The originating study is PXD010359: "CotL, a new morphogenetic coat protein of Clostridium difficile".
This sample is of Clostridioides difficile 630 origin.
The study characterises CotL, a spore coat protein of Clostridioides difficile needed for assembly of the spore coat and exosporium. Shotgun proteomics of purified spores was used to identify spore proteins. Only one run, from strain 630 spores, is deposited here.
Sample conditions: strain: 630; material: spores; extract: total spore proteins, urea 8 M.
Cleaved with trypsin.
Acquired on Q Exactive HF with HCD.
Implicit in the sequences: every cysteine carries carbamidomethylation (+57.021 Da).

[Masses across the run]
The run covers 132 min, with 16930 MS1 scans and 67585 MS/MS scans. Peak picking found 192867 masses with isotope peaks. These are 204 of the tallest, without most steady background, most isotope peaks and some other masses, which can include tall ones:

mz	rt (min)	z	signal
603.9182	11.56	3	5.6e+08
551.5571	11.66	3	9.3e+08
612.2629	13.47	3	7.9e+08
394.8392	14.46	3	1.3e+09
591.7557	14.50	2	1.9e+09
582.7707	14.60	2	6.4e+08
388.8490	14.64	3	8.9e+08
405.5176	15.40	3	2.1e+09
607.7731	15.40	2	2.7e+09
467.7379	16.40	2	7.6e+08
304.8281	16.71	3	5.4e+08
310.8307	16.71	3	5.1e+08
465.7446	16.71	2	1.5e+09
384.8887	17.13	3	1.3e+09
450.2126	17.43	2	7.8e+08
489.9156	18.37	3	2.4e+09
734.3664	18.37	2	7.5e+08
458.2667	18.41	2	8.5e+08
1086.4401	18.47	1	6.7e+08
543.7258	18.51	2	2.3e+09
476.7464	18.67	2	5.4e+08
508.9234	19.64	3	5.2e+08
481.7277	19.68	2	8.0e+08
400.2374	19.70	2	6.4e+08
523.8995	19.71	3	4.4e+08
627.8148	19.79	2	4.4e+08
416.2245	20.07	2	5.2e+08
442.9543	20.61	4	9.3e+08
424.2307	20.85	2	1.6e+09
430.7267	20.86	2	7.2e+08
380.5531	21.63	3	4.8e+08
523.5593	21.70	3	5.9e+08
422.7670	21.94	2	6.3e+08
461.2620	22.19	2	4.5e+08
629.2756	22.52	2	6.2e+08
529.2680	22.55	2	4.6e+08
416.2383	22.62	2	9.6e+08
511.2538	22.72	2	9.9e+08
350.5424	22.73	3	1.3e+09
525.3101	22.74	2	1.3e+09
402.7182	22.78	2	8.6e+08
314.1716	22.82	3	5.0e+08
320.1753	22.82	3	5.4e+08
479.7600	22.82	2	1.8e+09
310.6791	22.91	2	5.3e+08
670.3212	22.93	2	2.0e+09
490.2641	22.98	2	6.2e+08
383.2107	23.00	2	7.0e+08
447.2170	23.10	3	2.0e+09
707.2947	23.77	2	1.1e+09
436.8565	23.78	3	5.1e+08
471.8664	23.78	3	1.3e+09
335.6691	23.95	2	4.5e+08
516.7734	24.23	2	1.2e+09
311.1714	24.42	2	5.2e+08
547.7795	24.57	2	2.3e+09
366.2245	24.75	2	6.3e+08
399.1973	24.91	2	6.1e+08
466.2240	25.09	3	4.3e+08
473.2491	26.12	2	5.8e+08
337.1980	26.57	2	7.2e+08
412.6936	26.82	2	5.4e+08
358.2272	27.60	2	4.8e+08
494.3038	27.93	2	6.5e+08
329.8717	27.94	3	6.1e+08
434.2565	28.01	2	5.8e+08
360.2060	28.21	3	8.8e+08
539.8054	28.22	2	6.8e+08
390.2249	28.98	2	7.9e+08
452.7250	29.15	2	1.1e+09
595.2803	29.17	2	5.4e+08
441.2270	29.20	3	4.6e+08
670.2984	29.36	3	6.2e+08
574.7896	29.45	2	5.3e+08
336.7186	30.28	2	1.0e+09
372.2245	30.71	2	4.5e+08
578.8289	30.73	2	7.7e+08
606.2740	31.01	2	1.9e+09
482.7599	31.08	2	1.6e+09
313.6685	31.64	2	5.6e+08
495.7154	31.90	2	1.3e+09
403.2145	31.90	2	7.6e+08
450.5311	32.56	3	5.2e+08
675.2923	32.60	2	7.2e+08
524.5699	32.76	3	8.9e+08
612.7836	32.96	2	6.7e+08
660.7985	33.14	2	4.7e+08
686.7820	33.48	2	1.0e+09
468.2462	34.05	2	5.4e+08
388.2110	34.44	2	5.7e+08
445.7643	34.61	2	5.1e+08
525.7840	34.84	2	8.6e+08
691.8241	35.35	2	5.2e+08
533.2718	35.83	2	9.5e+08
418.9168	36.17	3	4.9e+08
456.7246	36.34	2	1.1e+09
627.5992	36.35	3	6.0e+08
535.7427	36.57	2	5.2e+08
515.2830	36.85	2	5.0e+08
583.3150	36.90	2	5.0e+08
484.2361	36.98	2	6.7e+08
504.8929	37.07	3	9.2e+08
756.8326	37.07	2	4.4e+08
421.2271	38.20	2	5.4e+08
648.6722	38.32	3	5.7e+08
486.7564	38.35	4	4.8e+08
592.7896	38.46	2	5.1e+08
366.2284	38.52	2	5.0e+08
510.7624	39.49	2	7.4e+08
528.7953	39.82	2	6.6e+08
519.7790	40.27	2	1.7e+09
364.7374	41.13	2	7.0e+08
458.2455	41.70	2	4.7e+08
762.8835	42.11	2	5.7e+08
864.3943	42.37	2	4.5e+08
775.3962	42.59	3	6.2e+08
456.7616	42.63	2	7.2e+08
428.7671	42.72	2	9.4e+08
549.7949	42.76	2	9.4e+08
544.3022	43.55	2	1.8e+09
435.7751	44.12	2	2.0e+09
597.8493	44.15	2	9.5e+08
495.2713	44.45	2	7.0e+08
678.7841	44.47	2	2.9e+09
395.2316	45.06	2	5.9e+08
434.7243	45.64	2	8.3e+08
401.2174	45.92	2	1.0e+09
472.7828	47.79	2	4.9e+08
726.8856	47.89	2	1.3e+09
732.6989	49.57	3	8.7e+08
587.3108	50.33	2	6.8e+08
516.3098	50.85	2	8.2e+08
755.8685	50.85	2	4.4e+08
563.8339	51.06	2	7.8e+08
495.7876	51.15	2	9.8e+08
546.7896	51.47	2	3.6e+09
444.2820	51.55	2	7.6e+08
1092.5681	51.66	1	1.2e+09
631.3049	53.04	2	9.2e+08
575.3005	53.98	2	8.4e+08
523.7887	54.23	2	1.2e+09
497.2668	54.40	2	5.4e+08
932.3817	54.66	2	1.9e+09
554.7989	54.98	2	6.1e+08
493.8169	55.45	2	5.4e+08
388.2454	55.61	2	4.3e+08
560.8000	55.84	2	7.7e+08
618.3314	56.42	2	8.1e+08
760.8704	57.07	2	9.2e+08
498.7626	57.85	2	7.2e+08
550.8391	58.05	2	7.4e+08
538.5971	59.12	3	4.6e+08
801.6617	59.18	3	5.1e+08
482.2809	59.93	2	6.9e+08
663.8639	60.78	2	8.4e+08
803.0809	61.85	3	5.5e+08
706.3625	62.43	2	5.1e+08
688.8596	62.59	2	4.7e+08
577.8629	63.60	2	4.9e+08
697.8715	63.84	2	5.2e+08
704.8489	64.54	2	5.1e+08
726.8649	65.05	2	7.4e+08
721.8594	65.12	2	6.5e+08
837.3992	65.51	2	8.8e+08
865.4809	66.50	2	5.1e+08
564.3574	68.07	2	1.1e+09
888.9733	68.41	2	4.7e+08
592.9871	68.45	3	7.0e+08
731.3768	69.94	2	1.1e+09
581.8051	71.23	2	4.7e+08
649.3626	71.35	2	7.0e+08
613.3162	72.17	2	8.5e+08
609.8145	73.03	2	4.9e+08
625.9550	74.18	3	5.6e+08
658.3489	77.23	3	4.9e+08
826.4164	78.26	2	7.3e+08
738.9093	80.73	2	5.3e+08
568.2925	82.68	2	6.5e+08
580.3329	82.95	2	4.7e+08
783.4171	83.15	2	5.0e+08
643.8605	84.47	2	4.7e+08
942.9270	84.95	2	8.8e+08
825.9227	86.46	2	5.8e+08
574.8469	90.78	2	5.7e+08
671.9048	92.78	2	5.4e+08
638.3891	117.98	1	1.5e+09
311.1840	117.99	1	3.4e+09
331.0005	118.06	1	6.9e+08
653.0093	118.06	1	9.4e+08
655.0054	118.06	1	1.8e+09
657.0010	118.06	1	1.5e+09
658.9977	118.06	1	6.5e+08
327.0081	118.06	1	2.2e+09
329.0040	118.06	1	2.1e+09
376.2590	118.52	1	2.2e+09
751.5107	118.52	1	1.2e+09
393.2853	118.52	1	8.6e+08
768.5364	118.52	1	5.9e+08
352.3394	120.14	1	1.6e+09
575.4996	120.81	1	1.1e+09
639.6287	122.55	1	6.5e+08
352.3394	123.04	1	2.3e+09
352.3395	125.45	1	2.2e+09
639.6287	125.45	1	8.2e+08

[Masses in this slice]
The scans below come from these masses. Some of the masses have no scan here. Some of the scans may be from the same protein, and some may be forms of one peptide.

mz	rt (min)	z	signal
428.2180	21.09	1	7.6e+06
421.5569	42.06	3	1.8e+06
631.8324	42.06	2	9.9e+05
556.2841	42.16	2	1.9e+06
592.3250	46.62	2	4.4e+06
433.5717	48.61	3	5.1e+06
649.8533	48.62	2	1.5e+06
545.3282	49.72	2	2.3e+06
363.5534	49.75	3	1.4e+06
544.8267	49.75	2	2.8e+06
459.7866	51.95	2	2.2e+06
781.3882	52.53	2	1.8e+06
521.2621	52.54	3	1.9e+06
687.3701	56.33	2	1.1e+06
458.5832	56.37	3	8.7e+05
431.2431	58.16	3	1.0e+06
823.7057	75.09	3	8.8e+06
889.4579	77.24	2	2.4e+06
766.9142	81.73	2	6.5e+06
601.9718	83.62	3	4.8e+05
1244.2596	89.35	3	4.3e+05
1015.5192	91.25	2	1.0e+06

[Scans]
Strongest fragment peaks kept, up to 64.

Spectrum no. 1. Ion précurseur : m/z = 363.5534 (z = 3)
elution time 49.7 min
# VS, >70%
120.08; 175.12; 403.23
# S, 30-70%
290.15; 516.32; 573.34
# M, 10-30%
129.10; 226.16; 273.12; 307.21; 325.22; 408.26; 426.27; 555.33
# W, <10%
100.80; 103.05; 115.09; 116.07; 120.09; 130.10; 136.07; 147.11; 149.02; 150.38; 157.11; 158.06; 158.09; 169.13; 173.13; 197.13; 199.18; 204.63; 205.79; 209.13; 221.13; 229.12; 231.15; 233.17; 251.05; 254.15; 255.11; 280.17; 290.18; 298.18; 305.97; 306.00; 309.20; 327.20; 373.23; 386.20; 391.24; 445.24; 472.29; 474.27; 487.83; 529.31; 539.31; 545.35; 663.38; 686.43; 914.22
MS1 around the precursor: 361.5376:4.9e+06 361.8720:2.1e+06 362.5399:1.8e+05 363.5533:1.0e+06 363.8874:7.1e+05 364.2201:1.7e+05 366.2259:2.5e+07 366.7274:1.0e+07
Call: KPVTFLIDR, firm
Peak identities: 120.08 Imm-F | 157.11 y1-H2O | 158.09 y1-NH3 | 169.13 internal PV-CO | 175.12 y1 | 197.13 internal PV | 204.63 b4-H2O²⁺ | 209.13 b2-NH3 | 226.16 b2 | 229.12 internal ID | 273.12 y2-NH3 | 280.17 internal PVT-H2O | 290.15 y2 | 298.18 internal PVT | 307.21 b3-H2O | 325.22 b3 | 386.20 y3-NH3 | 403.23 y3 | 408.26 b4-H2O | 426.27 b4 | 445.24 internal PVTF | 516.32 y4 | 545.35 a5 | 555.33 b5-H2O | 573.34 b5 | 663.38 y5 | 686.43 b6

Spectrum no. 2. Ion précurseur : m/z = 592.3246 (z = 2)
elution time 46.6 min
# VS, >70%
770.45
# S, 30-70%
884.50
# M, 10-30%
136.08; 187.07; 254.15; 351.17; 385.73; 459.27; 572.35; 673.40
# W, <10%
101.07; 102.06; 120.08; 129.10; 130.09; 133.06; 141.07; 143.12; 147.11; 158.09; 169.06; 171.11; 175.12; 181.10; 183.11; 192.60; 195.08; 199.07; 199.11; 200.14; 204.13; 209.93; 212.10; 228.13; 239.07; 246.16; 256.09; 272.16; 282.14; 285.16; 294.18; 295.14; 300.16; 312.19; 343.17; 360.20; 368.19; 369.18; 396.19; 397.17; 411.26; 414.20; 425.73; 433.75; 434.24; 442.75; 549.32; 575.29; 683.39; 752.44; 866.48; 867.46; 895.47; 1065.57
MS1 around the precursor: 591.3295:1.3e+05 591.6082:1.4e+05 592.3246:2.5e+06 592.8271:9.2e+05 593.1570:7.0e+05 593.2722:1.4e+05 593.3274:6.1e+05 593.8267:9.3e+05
Call: EGINPTIVNAR, firm
Peak identities: 102.06 a1 | 143.12 internal GI-CO | 158.09 y1-NH3 | 169.06 b2-H2O | 171.11 internal GI | 175.12 y1 | 181.10 internal PT-H2O | 187.07 b2 | 199.11 internal PT | 200.14 internal IN-CO | 212.10 internal NP | 228.13 internal IN | 246.16 y2 | 272.16 a3 | 282.14 b3-H2O | 285.16 internal GIN | 294.18 internal PTI-H2O | 300.16 b3 | 312.19 internal PTI | 343.17 y3-NH3 | 360.20 y3 | 385.73 y7²⁺ | 396.19 b4-H2O | 397.17 b4-NH3 | 411.26 internal PTIV | 414.20 b4 | 433.75 y8-H2O²⁺ | 434.24 y8-NH3²⁺ | 442.75 y8²⁺ | 459.27 y4 | 572.35 y5 | 673.40 y6 | 752.44 y7-H2O | 770.45 y7 | 866.48 y8-H2O | 867.46 y8-NH3 | 884.50 y8

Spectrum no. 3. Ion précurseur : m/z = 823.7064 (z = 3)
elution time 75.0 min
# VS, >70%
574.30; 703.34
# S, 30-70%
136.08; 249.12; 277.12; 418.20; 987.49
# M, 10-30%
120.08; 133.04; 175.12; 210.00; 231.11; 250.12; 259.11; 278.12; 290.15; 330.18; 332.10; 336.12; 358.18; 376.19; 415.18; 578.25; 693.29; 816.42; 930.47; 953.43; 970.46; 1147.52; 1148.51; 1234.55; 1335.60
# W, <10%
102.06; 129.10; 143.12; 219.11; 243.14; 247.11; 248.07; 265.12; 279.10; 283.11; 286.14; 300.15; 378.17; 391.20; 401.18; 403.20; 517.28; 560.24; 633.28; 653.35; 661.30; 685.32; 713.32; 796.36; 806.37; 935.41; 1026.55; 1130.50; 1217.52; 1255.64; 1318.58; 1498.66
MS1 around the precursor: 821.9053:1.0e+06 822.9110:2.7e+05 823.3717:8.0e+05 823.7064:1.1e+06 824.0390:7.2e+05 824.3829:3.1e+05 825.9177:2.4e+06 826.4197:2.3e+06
Call: not identified

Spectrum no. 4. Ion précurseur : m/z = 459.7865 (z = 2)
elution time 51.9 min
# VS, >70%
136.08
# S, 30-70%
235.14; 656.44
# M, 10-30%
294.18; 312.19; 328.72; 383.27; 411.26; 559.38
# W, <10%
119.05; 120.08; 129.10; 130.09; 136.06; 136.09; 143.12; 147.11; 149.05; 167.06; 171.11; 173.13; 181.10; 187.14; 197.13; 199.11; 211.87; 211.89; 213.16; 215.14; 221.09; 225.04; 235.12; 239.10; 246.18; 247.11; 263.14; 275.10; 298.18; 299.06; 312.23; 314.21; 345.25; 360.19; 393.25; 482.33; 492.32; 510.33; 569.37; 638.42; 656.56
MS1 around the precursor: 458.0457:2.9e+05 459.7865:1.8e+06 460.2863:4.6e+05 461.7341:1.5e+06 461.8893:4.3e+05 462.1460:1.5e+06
Call: VYPTLVVK, good
Peak identities: 129.10 y1-H2O | 130.09 y1-NH3 | 136.08 Imm-Y | 147.11 y1 | 171.11 internal PT-CO | 181.10 internal PT-H2O | 187.14 internal TL-CO | 197.13 internal TL-H2O | 199.11 internal PT | 213.16 internal LV | 215.14 internal TL | 235.14 a2 | 246.18 y2 | 263.14 b2 | 294.18 internal PTL-H2O | 312.19 internal PTL | 314.21 internal TLV | 328.72 y6²⁺ | 345.25 y3 | 360.19 b3 | 411.26 internal PTLV | 510.33 internal PTLVV | 559.38 y5 | 638.42 y6-H2O | 656.44 y6

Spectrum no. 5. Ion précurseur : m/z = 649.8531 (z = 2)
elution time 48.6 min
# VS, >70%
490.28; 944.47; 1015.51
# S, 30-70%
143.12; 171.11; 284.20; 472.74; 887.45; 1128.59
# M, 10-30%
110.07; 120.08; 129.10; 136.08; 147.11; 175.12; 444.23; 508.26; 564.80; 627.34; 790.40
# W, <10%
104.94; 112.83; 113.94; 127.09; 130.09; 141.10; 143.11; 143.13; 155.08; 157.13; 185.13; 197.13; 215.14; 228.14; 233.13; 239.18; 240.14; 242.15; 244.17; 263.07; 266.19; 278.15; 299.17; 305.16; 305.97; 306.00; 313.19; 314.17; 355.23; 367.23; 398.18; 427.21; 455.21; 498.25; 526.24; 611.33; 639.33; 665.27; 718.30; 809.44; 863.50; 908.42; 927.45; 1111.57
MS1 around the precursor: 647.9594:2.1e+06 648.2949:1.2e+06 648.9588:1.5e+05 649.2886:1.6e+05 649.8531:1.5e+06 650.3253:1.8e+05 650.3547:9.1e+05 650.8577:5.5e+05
Call: AVLAGPYHPAFR, firm
Peak identities: 110.07 Imm-H | 120.08 Imm-F | 127.09 internal GP-CO | 136.08 Imm-Y | 143.12 a2 | 155.08 internal GP | 157.13 internal LA-CO | 171.11 b2 | 175.12 y1 | 185.13 internal LA | 242.15 internal LAG | 266.19 b3-H2O | 284.20 b3 | 305.16 y2-NH3 | 355.23 b4 | 398.18 internal PYH | 444.23 y7²⁺ | 455.21 internal GPYH | 472.74 y8²⁺ | 490.28 y4 | 508.26 y9²⁺ | 564.80 y10²⁺ | 627.34 y5 | 790.40 y6 | 809.44 b8 | 887.45 y7 | 927.45 y8-NH3 | 944.47 y8 | 1015.51 y9 | 1111.57 y10-NH3 | 1128.59 y10

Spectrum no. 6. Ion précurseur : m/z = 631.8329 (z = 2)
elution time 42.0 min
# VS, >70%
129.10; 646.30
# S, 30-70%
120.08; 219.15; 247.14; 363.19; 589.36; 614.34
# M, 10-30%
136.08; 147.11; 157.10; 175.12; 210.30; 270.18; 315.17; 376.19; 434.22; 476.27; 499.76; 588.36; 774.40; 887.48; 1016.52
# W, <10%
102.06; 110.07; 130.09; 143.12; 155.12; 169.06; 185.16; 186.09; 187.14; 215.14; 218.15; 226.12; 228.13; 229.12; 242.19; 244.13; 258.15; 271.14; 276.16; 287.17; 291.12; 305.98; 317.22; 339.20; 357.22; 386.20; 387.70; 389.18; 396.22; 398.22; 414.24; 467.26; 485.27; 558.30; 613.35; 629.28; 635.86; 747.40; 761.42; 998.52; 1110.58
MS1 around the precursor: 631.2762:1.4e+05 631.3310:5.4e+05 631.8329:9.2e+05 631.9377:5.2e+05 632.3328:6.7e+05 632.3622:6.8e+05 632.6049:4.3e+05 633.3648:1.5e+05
Call: FVELKPDCVR, firm
Peak identities: 102.06 Imm-E | 120.08 Imm-F | 175.12 y1 | 219.15 a2 | 229.12 internal VE | 242.19 internal LK | 247.14 b2 | 376.19 b3 | 387.70 y6²⁺ | 434.22 y3 | 499.76 y8-H2O²⁺ | 558.30 y9²⁺ | 629.28 y5-NH3 | 646.30 y5 | 774.40 y6 | 887.48 y7 | 998.52 y8-H2O | 1016.52 y8

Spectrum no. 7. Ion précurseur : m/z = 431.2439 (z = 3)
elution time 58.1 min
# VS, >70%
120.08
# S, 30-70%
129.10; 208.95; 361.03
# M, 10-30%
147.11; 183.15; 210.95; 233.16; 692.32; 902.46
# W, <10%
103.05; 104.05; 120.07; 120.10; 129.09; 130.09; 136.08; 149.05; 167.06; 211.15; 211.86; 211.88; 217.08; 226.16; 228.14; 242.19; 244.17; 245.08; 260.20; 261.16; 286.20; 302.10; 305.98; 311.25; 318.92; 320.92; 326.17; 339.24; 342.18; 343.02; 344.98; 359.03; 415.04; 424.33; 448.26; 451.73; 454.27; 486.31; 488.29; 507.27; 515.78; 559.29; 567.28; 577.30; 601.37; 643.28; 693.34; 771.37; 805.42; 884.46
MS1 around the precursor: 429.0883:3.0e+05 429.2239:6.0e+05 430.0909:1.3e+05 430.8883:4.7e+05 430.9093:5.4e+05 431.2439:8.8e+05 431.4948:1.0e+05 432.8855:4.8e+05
Call: FLKPIDEGMLK selected as M+1, firm
Peak identities: 104.05 Imm-M | 120.08 Imm-F | 129.10 y1-H2O | 130.09 y1-NH3 | 147.11 y1 | 183.15 internal PI-CO | 211.15 internal PI | 226.16 internal KP | 233.16 a2 | 242.19 y2-H2O | 245.08 internal DE | 260.20 y2 | 261.16 b2 | 302.10 internal DEG | 326.17 internal PID | 339.24 internal LKP | 448.26 y4 | 451.73 y8²⁺ | 454.27 internal KPID | 486.31 b4 | 507.27 y9-NH3²⁺ | 515.78 y9²⁺ | 559.29 y5-H2O | 577.30 y5 | 643.28 internal PIDEGM | 692.32 y6 | 805.42 y7 | 884.46 y8-H2O | 902.46 y8

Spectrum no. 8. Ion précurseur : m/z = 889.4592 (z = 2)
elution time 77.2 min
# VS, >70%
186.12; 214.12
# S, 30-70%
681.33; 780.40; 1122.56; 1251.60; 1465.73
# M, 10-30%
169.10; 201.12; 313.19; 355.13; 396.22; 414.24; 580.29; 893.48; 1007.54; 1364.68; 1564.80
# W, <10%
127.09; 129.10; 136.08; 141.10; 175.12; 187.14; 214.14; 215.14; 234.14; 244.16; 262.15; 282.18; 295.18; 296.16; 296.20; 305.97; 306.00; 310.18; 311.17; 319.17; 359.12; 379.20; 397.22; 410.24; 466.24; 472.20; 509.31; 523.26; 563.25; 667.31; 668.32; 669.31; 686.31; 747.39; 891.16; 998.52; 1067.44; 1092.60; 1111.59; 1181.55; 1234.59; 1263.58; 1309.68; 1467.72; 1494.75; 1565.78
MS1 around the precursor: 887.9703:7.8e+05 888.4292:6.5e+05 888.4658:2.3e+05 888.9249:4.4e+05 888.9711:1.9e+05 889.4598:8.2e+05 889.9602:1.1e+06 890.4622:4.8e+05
Call: NVVTIEDNIVTGGFGSR, firm
Peak identities: 175.12 y1 | 186.12 a2 | 187.14 internal TI-CO | 201.12 internal VT | 214.12 b2 | 215.14 internal TI | 262.15 y2 | 295.18 b3-H2O | 296.16 b3-NH3 | 313.19 b3 | 319.17 y3 | 359.12 internal EDN | 396.22 b4-H2O | 414.24 b4 | 466.24 y4 | 472.20 internal IEDN | 509.31 b5-H2O | 523.26 y5 | 563.25 y6-NH3 | 580.29 y6 | 681.33 y7 | 780.40 y8 | 893.48 y9 | 998.52 b9 | 1007.54 y10 | 1122.56 y11 | 1251.60 y12 | 1364.68 y13 | 1465.73 y14 | 1564.80 y15

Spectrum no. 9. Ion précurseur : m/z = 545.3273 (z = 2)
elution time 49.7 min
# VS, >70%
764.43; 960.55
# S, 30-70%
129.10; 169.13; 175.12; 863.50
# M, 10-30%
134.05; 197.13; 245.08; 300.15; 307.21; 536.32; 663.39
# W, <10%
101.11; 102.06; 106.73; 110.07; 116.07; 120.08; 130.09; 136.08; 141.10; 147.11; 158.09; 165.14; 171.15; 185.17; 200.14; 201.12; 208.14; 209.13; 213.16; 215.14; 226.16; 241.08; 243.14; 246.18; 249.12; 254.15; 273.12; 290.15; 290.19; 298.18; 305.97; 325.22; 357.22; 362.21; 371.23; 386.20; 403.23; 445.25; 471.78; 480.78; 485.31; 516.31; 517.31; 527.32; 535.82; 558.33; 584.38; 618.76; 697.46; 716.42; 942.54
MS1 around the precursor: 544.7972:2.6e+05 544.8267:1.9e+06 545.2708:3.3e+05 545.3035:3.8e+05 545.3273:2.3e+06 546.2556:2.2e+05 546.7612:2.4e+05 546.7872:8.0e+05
Call: KPVTFLIDR selected as M+1, firm
Peak identities: 101.11 a1 | 120.08 Imm-F | 158.09 y1-NH3 | 169.13 internal PV-CO | 175.12 y1 | 197.13 internal PV | 201.12 internal VT | 208.14 b2-H2O | 209.13 b2-NH3 | 226.16 b2 | 249.12 internal TF | 273.12 y2-NH3 | 298.18 internal PVT | 307.21 b3-H2O | 325.22 b3 | 362.21 internal TFL | 403.23 y3 | 445.25 internal PVTF | 471.78 y8-H2O²⁺ | 480.78 y8²⁺ | 516.31 y4 | 535.82 parent-H2O²⁺ | 536.32 parent-NH3²⁺ | 558.33 internal PVTFL | 663.39 y5 | 764.43 y6 | 863.50 y7 | 942.54 y8-H2O | 960.55 y8

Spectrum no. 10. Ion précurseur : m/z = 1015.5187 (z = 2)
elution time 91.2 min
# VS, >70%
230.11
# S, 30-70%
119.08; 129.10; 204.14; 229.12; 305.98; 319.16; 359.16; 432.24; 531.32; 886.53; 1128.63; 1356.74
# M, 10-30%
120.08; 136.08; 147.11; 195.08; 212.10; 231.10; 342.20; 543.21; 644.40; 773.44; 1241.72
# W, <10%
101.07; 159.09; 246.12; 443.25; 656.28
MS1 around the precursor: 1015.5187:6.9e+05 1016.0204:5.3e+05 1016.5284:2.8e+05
Call: TQESDLDINQLEIVLDGK, firm
Peak identities: 101.07 Imm-Q | 129.10 y1-H2O | 147.11 y1 | 204.14 y2 | 212.10 b2-H2O | 229.12 internal DL | 230.11 b2 | 319.16 y3 | 342.20 internal LDI | 359.16 b3 | 432.24 y4 | 531.32 y5 | 543.21 b5-H2O | 644.40 y6 | 773.44 y7 | 886.53 y8 | 1128.63 y10 | 1241.72 y11 | 1356.74 y12

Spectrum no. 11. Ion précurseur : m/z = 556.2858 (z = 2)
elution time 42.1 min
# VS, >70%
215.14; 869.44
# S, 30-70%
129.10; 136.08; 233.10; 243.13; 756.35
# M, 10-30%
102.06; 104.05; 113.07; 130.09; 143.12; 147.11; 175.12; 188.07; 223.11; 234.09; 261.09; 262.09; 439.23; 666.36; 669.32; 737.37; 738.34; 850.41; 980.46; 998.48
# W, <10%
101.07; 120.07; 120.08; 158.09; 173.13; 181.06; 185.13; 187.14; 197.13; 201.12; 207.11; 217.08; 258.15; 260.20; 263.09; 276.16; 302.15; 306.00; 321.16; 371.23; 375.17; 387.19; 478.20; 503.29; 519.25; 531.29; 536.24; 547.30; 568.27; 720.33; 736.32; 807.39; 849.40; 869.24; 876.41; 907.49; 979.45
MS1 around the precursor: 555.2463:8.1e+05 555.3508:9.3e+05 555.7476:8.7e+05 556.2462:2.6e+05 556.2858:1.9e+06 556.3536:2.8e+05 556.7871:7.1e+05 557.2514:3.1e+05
Call: LELSTETYR, firm
Peak identities: 102.06 Imm-E | 136.08 Imm-Y | 158.09 y1-NH3 | 173.13 internal LS-CO | 175.12 y1 | 201.12 internal LS | 215.14 a2 | 243.13 b2 | 321.16 y2-NH3 | 439.23 y3 | 568.27 y4 | 669.32 y5 | 738.34 y6-H2O | 756.35 y6 | 869.44 y7 | 980.46 y8-H2O | 998.48 y8

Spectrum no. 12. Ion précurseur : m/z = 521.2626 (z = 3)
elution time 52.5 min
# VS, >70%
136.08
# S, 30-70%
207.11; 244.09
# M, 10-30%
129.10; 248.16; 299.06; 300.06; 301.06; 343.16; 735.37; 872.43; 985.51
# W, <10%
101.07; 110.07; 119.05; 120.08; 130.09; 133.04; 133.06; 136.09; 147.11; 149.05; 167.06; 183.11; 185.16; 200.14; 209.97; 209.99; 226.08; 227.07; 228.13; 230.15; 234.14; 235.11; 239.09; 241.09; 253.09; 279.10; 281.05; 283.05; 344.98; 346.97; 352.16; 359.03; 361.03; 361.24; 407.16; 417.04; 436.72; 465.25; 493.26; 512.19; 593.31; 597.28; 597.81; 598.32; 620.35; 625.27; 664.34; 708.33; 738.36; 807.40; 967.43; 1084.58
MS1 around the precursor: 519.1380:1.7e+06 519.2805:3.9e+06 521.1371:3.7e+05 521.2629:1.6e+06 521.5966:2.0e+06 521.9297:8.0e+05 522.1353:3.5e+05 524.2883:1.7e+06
Call: AYDQVIHDVCITK, firm
Peak identities: 101.07 Imm-Q | 110.07 Imm-H | 129.10 y1-H2O | 130.09 y1-NH3 | 133.04 Imm-C(cam) | 136.08 Imm-Y | 147.11 y1 | 200.14 internal QV-CO | 207.11 a2 | 228.13 internal QV | 230.15 y2-H2O | 235.11 b2 | 244.09 internal DQ | 248.16 y2 | 253.09 internal HD | 279.10 internal YD | 343.16 internal DQV | 352.16 internal HDV | 361.24 y3 | 407.16 internal YDQ | 436.72 y7²⁺ | 465.25 internal VIHD | 493.26 y8²⁺ | 512.19 internal HDVC | 597.81 y10-H2O²⁺ | 620.35 y5 | 664.34 y11²⁺ | 708.33 b12²⁺ | 735.37 y6 | 872.43 y7 | 985.51 y8 | 1084.58 y9

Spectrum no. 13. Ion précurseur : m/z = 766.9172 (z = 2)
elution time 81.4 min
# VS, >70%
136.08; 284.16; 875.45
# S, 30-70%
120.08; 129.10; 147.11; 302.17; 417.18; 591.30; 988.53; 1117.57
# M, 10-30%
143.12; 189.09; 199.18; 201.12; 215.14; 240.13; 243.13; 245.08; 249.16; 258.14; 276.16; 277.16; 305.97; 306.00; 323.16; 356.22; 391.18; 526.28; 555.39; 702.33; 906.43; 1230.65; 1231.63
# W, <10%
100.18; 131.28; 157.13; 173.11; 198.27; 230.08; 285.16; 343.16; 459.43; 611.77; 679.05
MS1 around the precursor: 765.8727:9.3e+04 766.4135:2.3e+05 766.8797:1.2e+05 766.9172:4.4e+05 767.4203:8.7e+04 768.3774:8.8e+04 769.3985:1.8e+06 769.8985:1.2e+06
Call: TSIIELGVQSLDEK selected as M+1, firm
Peak identities: 129.10 y1-H2O | 147.11 y1 | 189.09 b2 | 201.12 internal SI | 215.14 internal IE-CO | 243.13 internal IE | 245.08 internal DE | 258.14 y2-H2O | 276.16 y2 | 284.16 b3-H2O | 302.17 b3 | 356.22 internal IIE | 391.18 y3 | 526.28 b5-H2O | 591.30 y5 | 702.33 y6-NH3 | 875.45 y8 | 988.53 y9 | 1117.57 y10 | 1230.65 y11

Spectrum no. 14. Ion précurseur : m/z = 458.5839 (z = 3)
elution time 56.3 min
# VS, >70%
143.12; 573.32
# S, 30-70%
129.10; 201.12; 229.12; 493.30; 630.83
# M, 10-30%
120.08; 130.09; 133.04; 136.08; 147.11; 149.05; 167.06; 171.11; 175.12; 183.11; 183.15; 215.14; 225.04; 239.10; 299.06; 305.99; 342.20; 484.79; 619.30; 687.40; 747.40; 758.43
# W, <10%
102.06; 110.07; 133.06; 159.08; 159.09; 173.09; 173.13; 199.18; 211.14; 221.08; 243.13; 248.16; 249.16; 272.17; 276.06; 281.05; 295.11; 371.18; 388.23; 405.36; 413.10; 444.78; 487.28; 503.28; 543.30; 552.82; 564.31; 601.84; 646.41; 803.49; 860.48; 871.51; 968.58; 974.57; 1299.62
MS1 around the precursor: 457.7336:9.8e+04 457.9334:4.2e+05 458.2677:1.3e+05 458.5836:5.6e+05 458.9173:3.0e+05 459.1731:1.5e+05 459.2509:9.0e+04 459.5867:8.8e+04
Call: LDCPLAIRYPR, firm
Peak identities: 133.04 Imm-C(cam) | 136.08 Imm-Y | 175.12 y1 | 183.15 internal PL-CO | 201.12 a2 | 211.14 internal PL | 229.12 b2 | 272.17 y2 | 276.06 internal DC | 371.18 internal CPL | 388.23 y6²⁺ | 444.78 y7²⁺ | 484.79 y8-NH3²⁺ | 493.30 y8²⁺ | 573.32 y9²⁺ | 630.83 y10²⁺ | 687.40 y5-NH3 | 758.43 y6-NH3 | 871.51 y7-NH3 | 968.58 y8-NH3

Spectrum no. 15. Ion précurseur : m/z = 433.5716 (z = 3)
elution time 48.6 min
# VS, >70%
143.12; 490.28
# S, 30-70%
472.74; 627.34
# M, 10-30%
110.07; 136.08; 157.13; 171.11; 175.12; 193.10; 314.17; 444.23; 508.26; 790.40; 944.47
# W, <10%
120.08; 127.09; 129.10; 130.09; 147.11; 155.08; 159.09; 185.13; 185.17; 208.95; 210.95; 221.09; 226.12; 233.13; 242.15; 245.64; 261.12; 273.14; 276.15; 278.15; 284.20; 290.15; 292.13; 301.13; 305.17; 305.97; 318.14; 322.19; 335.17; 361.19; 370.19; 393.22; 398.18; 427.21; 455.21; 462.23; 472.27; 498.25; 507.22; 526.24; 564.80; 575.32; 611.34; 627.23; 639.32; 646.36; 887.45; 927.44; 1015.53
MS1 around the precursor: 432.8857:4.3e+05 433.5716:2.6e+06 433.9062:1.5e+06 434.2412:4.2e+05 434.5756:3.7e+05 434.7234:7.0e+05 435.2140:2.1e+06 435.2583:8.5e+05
Same neutral mass as scan 5, at another charge and at about the same time. The peaks in common include that scan's y5, y6, y7, y7²⁺, y8, y8²⁺, y9²⁺ and y10²⁺.
Call: AVLAGPYHPAFR, firm
Peak identities: 110.07 Imm-H | 120.08 Imm-F | 127.09 internal GP-CO | 136.08 Imm-Y | 143.12 a2 | 155.08 internal GP | 157.13 internal LA-CO | 171.11 b2 | 175.12 y1 | 185.13 internal LA | 226.12 internal AGP | 242.15 internal LAG | 245.64 y4²⁺ | 273.14 internal YH-CO | 284.20 b3 | 301.13 internal YH | 314.17 y5²⁺ | 318.14 internal GPY | 322.19 y2 | 393.22 y3 | 398.18 internal PYH | 444.23 y7²⁺ | 455.21 internal GPYH | 472.27 y4-H2O | 472.74 y8²⁺ | 490.28 y4 | 508.26 y9²⁺ | 564.80 y10²⁺ | 627.34 y5 | 790.40 y6 | 887.45 y7 | 944.47 y8

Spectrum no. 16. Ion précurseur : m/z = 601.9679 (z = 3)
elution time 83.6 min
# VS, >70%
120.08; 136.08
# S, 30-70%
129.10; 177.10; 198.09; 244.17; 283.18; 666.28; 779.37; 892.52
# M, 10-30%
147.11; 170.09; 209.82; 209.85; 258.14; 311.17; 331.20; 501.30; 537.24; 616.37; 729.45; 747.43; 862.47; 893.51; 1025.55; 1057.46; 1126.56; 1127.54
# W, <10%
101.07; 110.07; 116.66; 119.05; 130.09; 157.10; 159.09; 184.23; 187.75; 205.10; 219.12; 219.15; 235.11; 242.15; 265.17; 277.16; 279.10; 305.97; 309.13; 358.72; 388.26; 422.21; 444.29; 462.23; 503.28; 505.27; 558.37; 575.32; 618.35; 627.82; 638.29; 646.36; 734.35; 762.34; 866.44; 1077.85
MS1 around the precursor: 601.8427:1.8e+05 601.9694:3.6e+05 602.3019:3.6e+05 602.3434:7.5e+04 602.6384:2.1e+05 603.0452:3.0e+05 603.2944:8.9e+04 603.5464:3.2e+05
Call: HGNIDELYDFVGLSPK, firm
Peak identities: 110.07 Imm-H | 120.08 Imm-F | 129.10 y1-H2O | 130.09 y1-NH3 | 136.08 Imm-Y | 147.11 y1 | 157.10 y3-H2O²⁺ | 242.15 y5-H2O²⁺ | 244.17 y2 | 258.14 internal GLS | 277.16 internal LY | 279.10 internal YD | 309.13 b3 | 331.20 y3 | 422.21 b4 | 444.29 y4 | 501.30 y5 | 537.24 b5 | 638.29 a6 | 666.28 b6 | 747.43 y7 | 762.34 b7-NH3 | 779.37 b7 | 862.47 y8 | 1057.46 b9

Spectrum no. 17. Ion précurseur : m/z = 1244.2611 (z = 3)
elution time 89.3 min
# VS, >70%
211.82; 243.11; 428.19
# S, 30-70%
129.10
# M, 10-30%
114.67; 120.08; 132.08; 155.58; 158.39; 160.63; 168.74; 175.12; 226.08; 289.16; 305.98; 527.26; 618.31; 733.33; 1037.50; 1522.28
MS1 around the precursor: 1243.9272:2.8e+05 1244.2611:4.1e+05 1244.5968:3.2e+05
Call: unknown

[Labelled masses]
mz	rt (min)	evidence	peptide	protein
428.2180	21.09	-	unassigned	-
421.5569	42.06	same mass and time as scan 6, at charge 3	FVELKPDCVR	Radical SAM-superfamily protein (Q18BB3)
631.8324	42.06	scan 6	FVELKPDCVR	Radical SAM-superfamily protein (Q18BB3)
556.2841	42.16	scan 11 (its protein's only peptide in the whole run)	LELSTETYR	HD domain-containing protein (Q181E3) (rests on one peptide)
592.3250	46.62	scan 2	EGINPTIVNAR	dxs
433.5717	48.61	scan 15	AVLAGPYHPAFR	Radical SAM-superfamily protein (Q18BB3)
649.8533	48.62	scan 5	AVLAGPYHPAFR	Radical SAM-superfamily protein (Q18BB3)
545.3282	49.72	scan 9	KPVTFLIDR selected as M+1	dxs
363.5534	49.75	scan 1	KPVTFLIDR	dxs
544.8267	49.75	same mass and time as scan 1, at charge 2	KPVTFLIDR	dxs
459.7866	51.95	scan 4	VYPTLVVK	Radical SAM-superfamily protein (Q18BB3)
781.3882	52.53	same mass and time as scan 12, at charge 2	AYDQVIHDVCITK	dxs
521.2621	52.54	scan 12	AYDQVIHDVCITK	dxs
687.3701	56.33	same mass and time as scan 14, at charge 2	LDCPLAIRYPR	dxs
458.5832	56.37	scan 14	LDCPLAIRYPR	dxs
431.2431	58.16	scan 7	FLKPIDEGMLK selected as M+1	dxs
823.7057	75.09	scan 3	unassigned	-
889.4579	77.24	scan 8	NVVTIEDNIVTGGFGSR	dxs
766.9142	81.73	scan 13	TSIIELGVQSLDEK selected as M+1	Radical SAM-superfamily protein (Q18BB3)
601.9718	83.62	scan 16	HGNIDELYDFVGLSPK	dxs
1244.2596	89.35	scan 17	unassigned	-
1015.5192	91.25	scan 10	TQESDLDINQLEIVLDGK	Radical SAM-superfamily protein (Q18BB3)

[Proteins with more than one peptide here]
- Scans 1, 2, 7, 8, 9, 12, 14 and 16: 7 peptides of 1-deoxy-D-xylulose-5-phosphate synthase (dxs, Q18B68). These scans cover residues 395-416, 463-473, 523-544, 552-568 and 594-609 of its 621 residues.
- Scans 4, 5, 6, 10, 13 and 15: 5 peptides of Radical SAM-superfamily protein (CD630_12490, Q18BB3). These scans cover residues 114-127, 178-195, 250-261 and 319-336 of its 356 residues.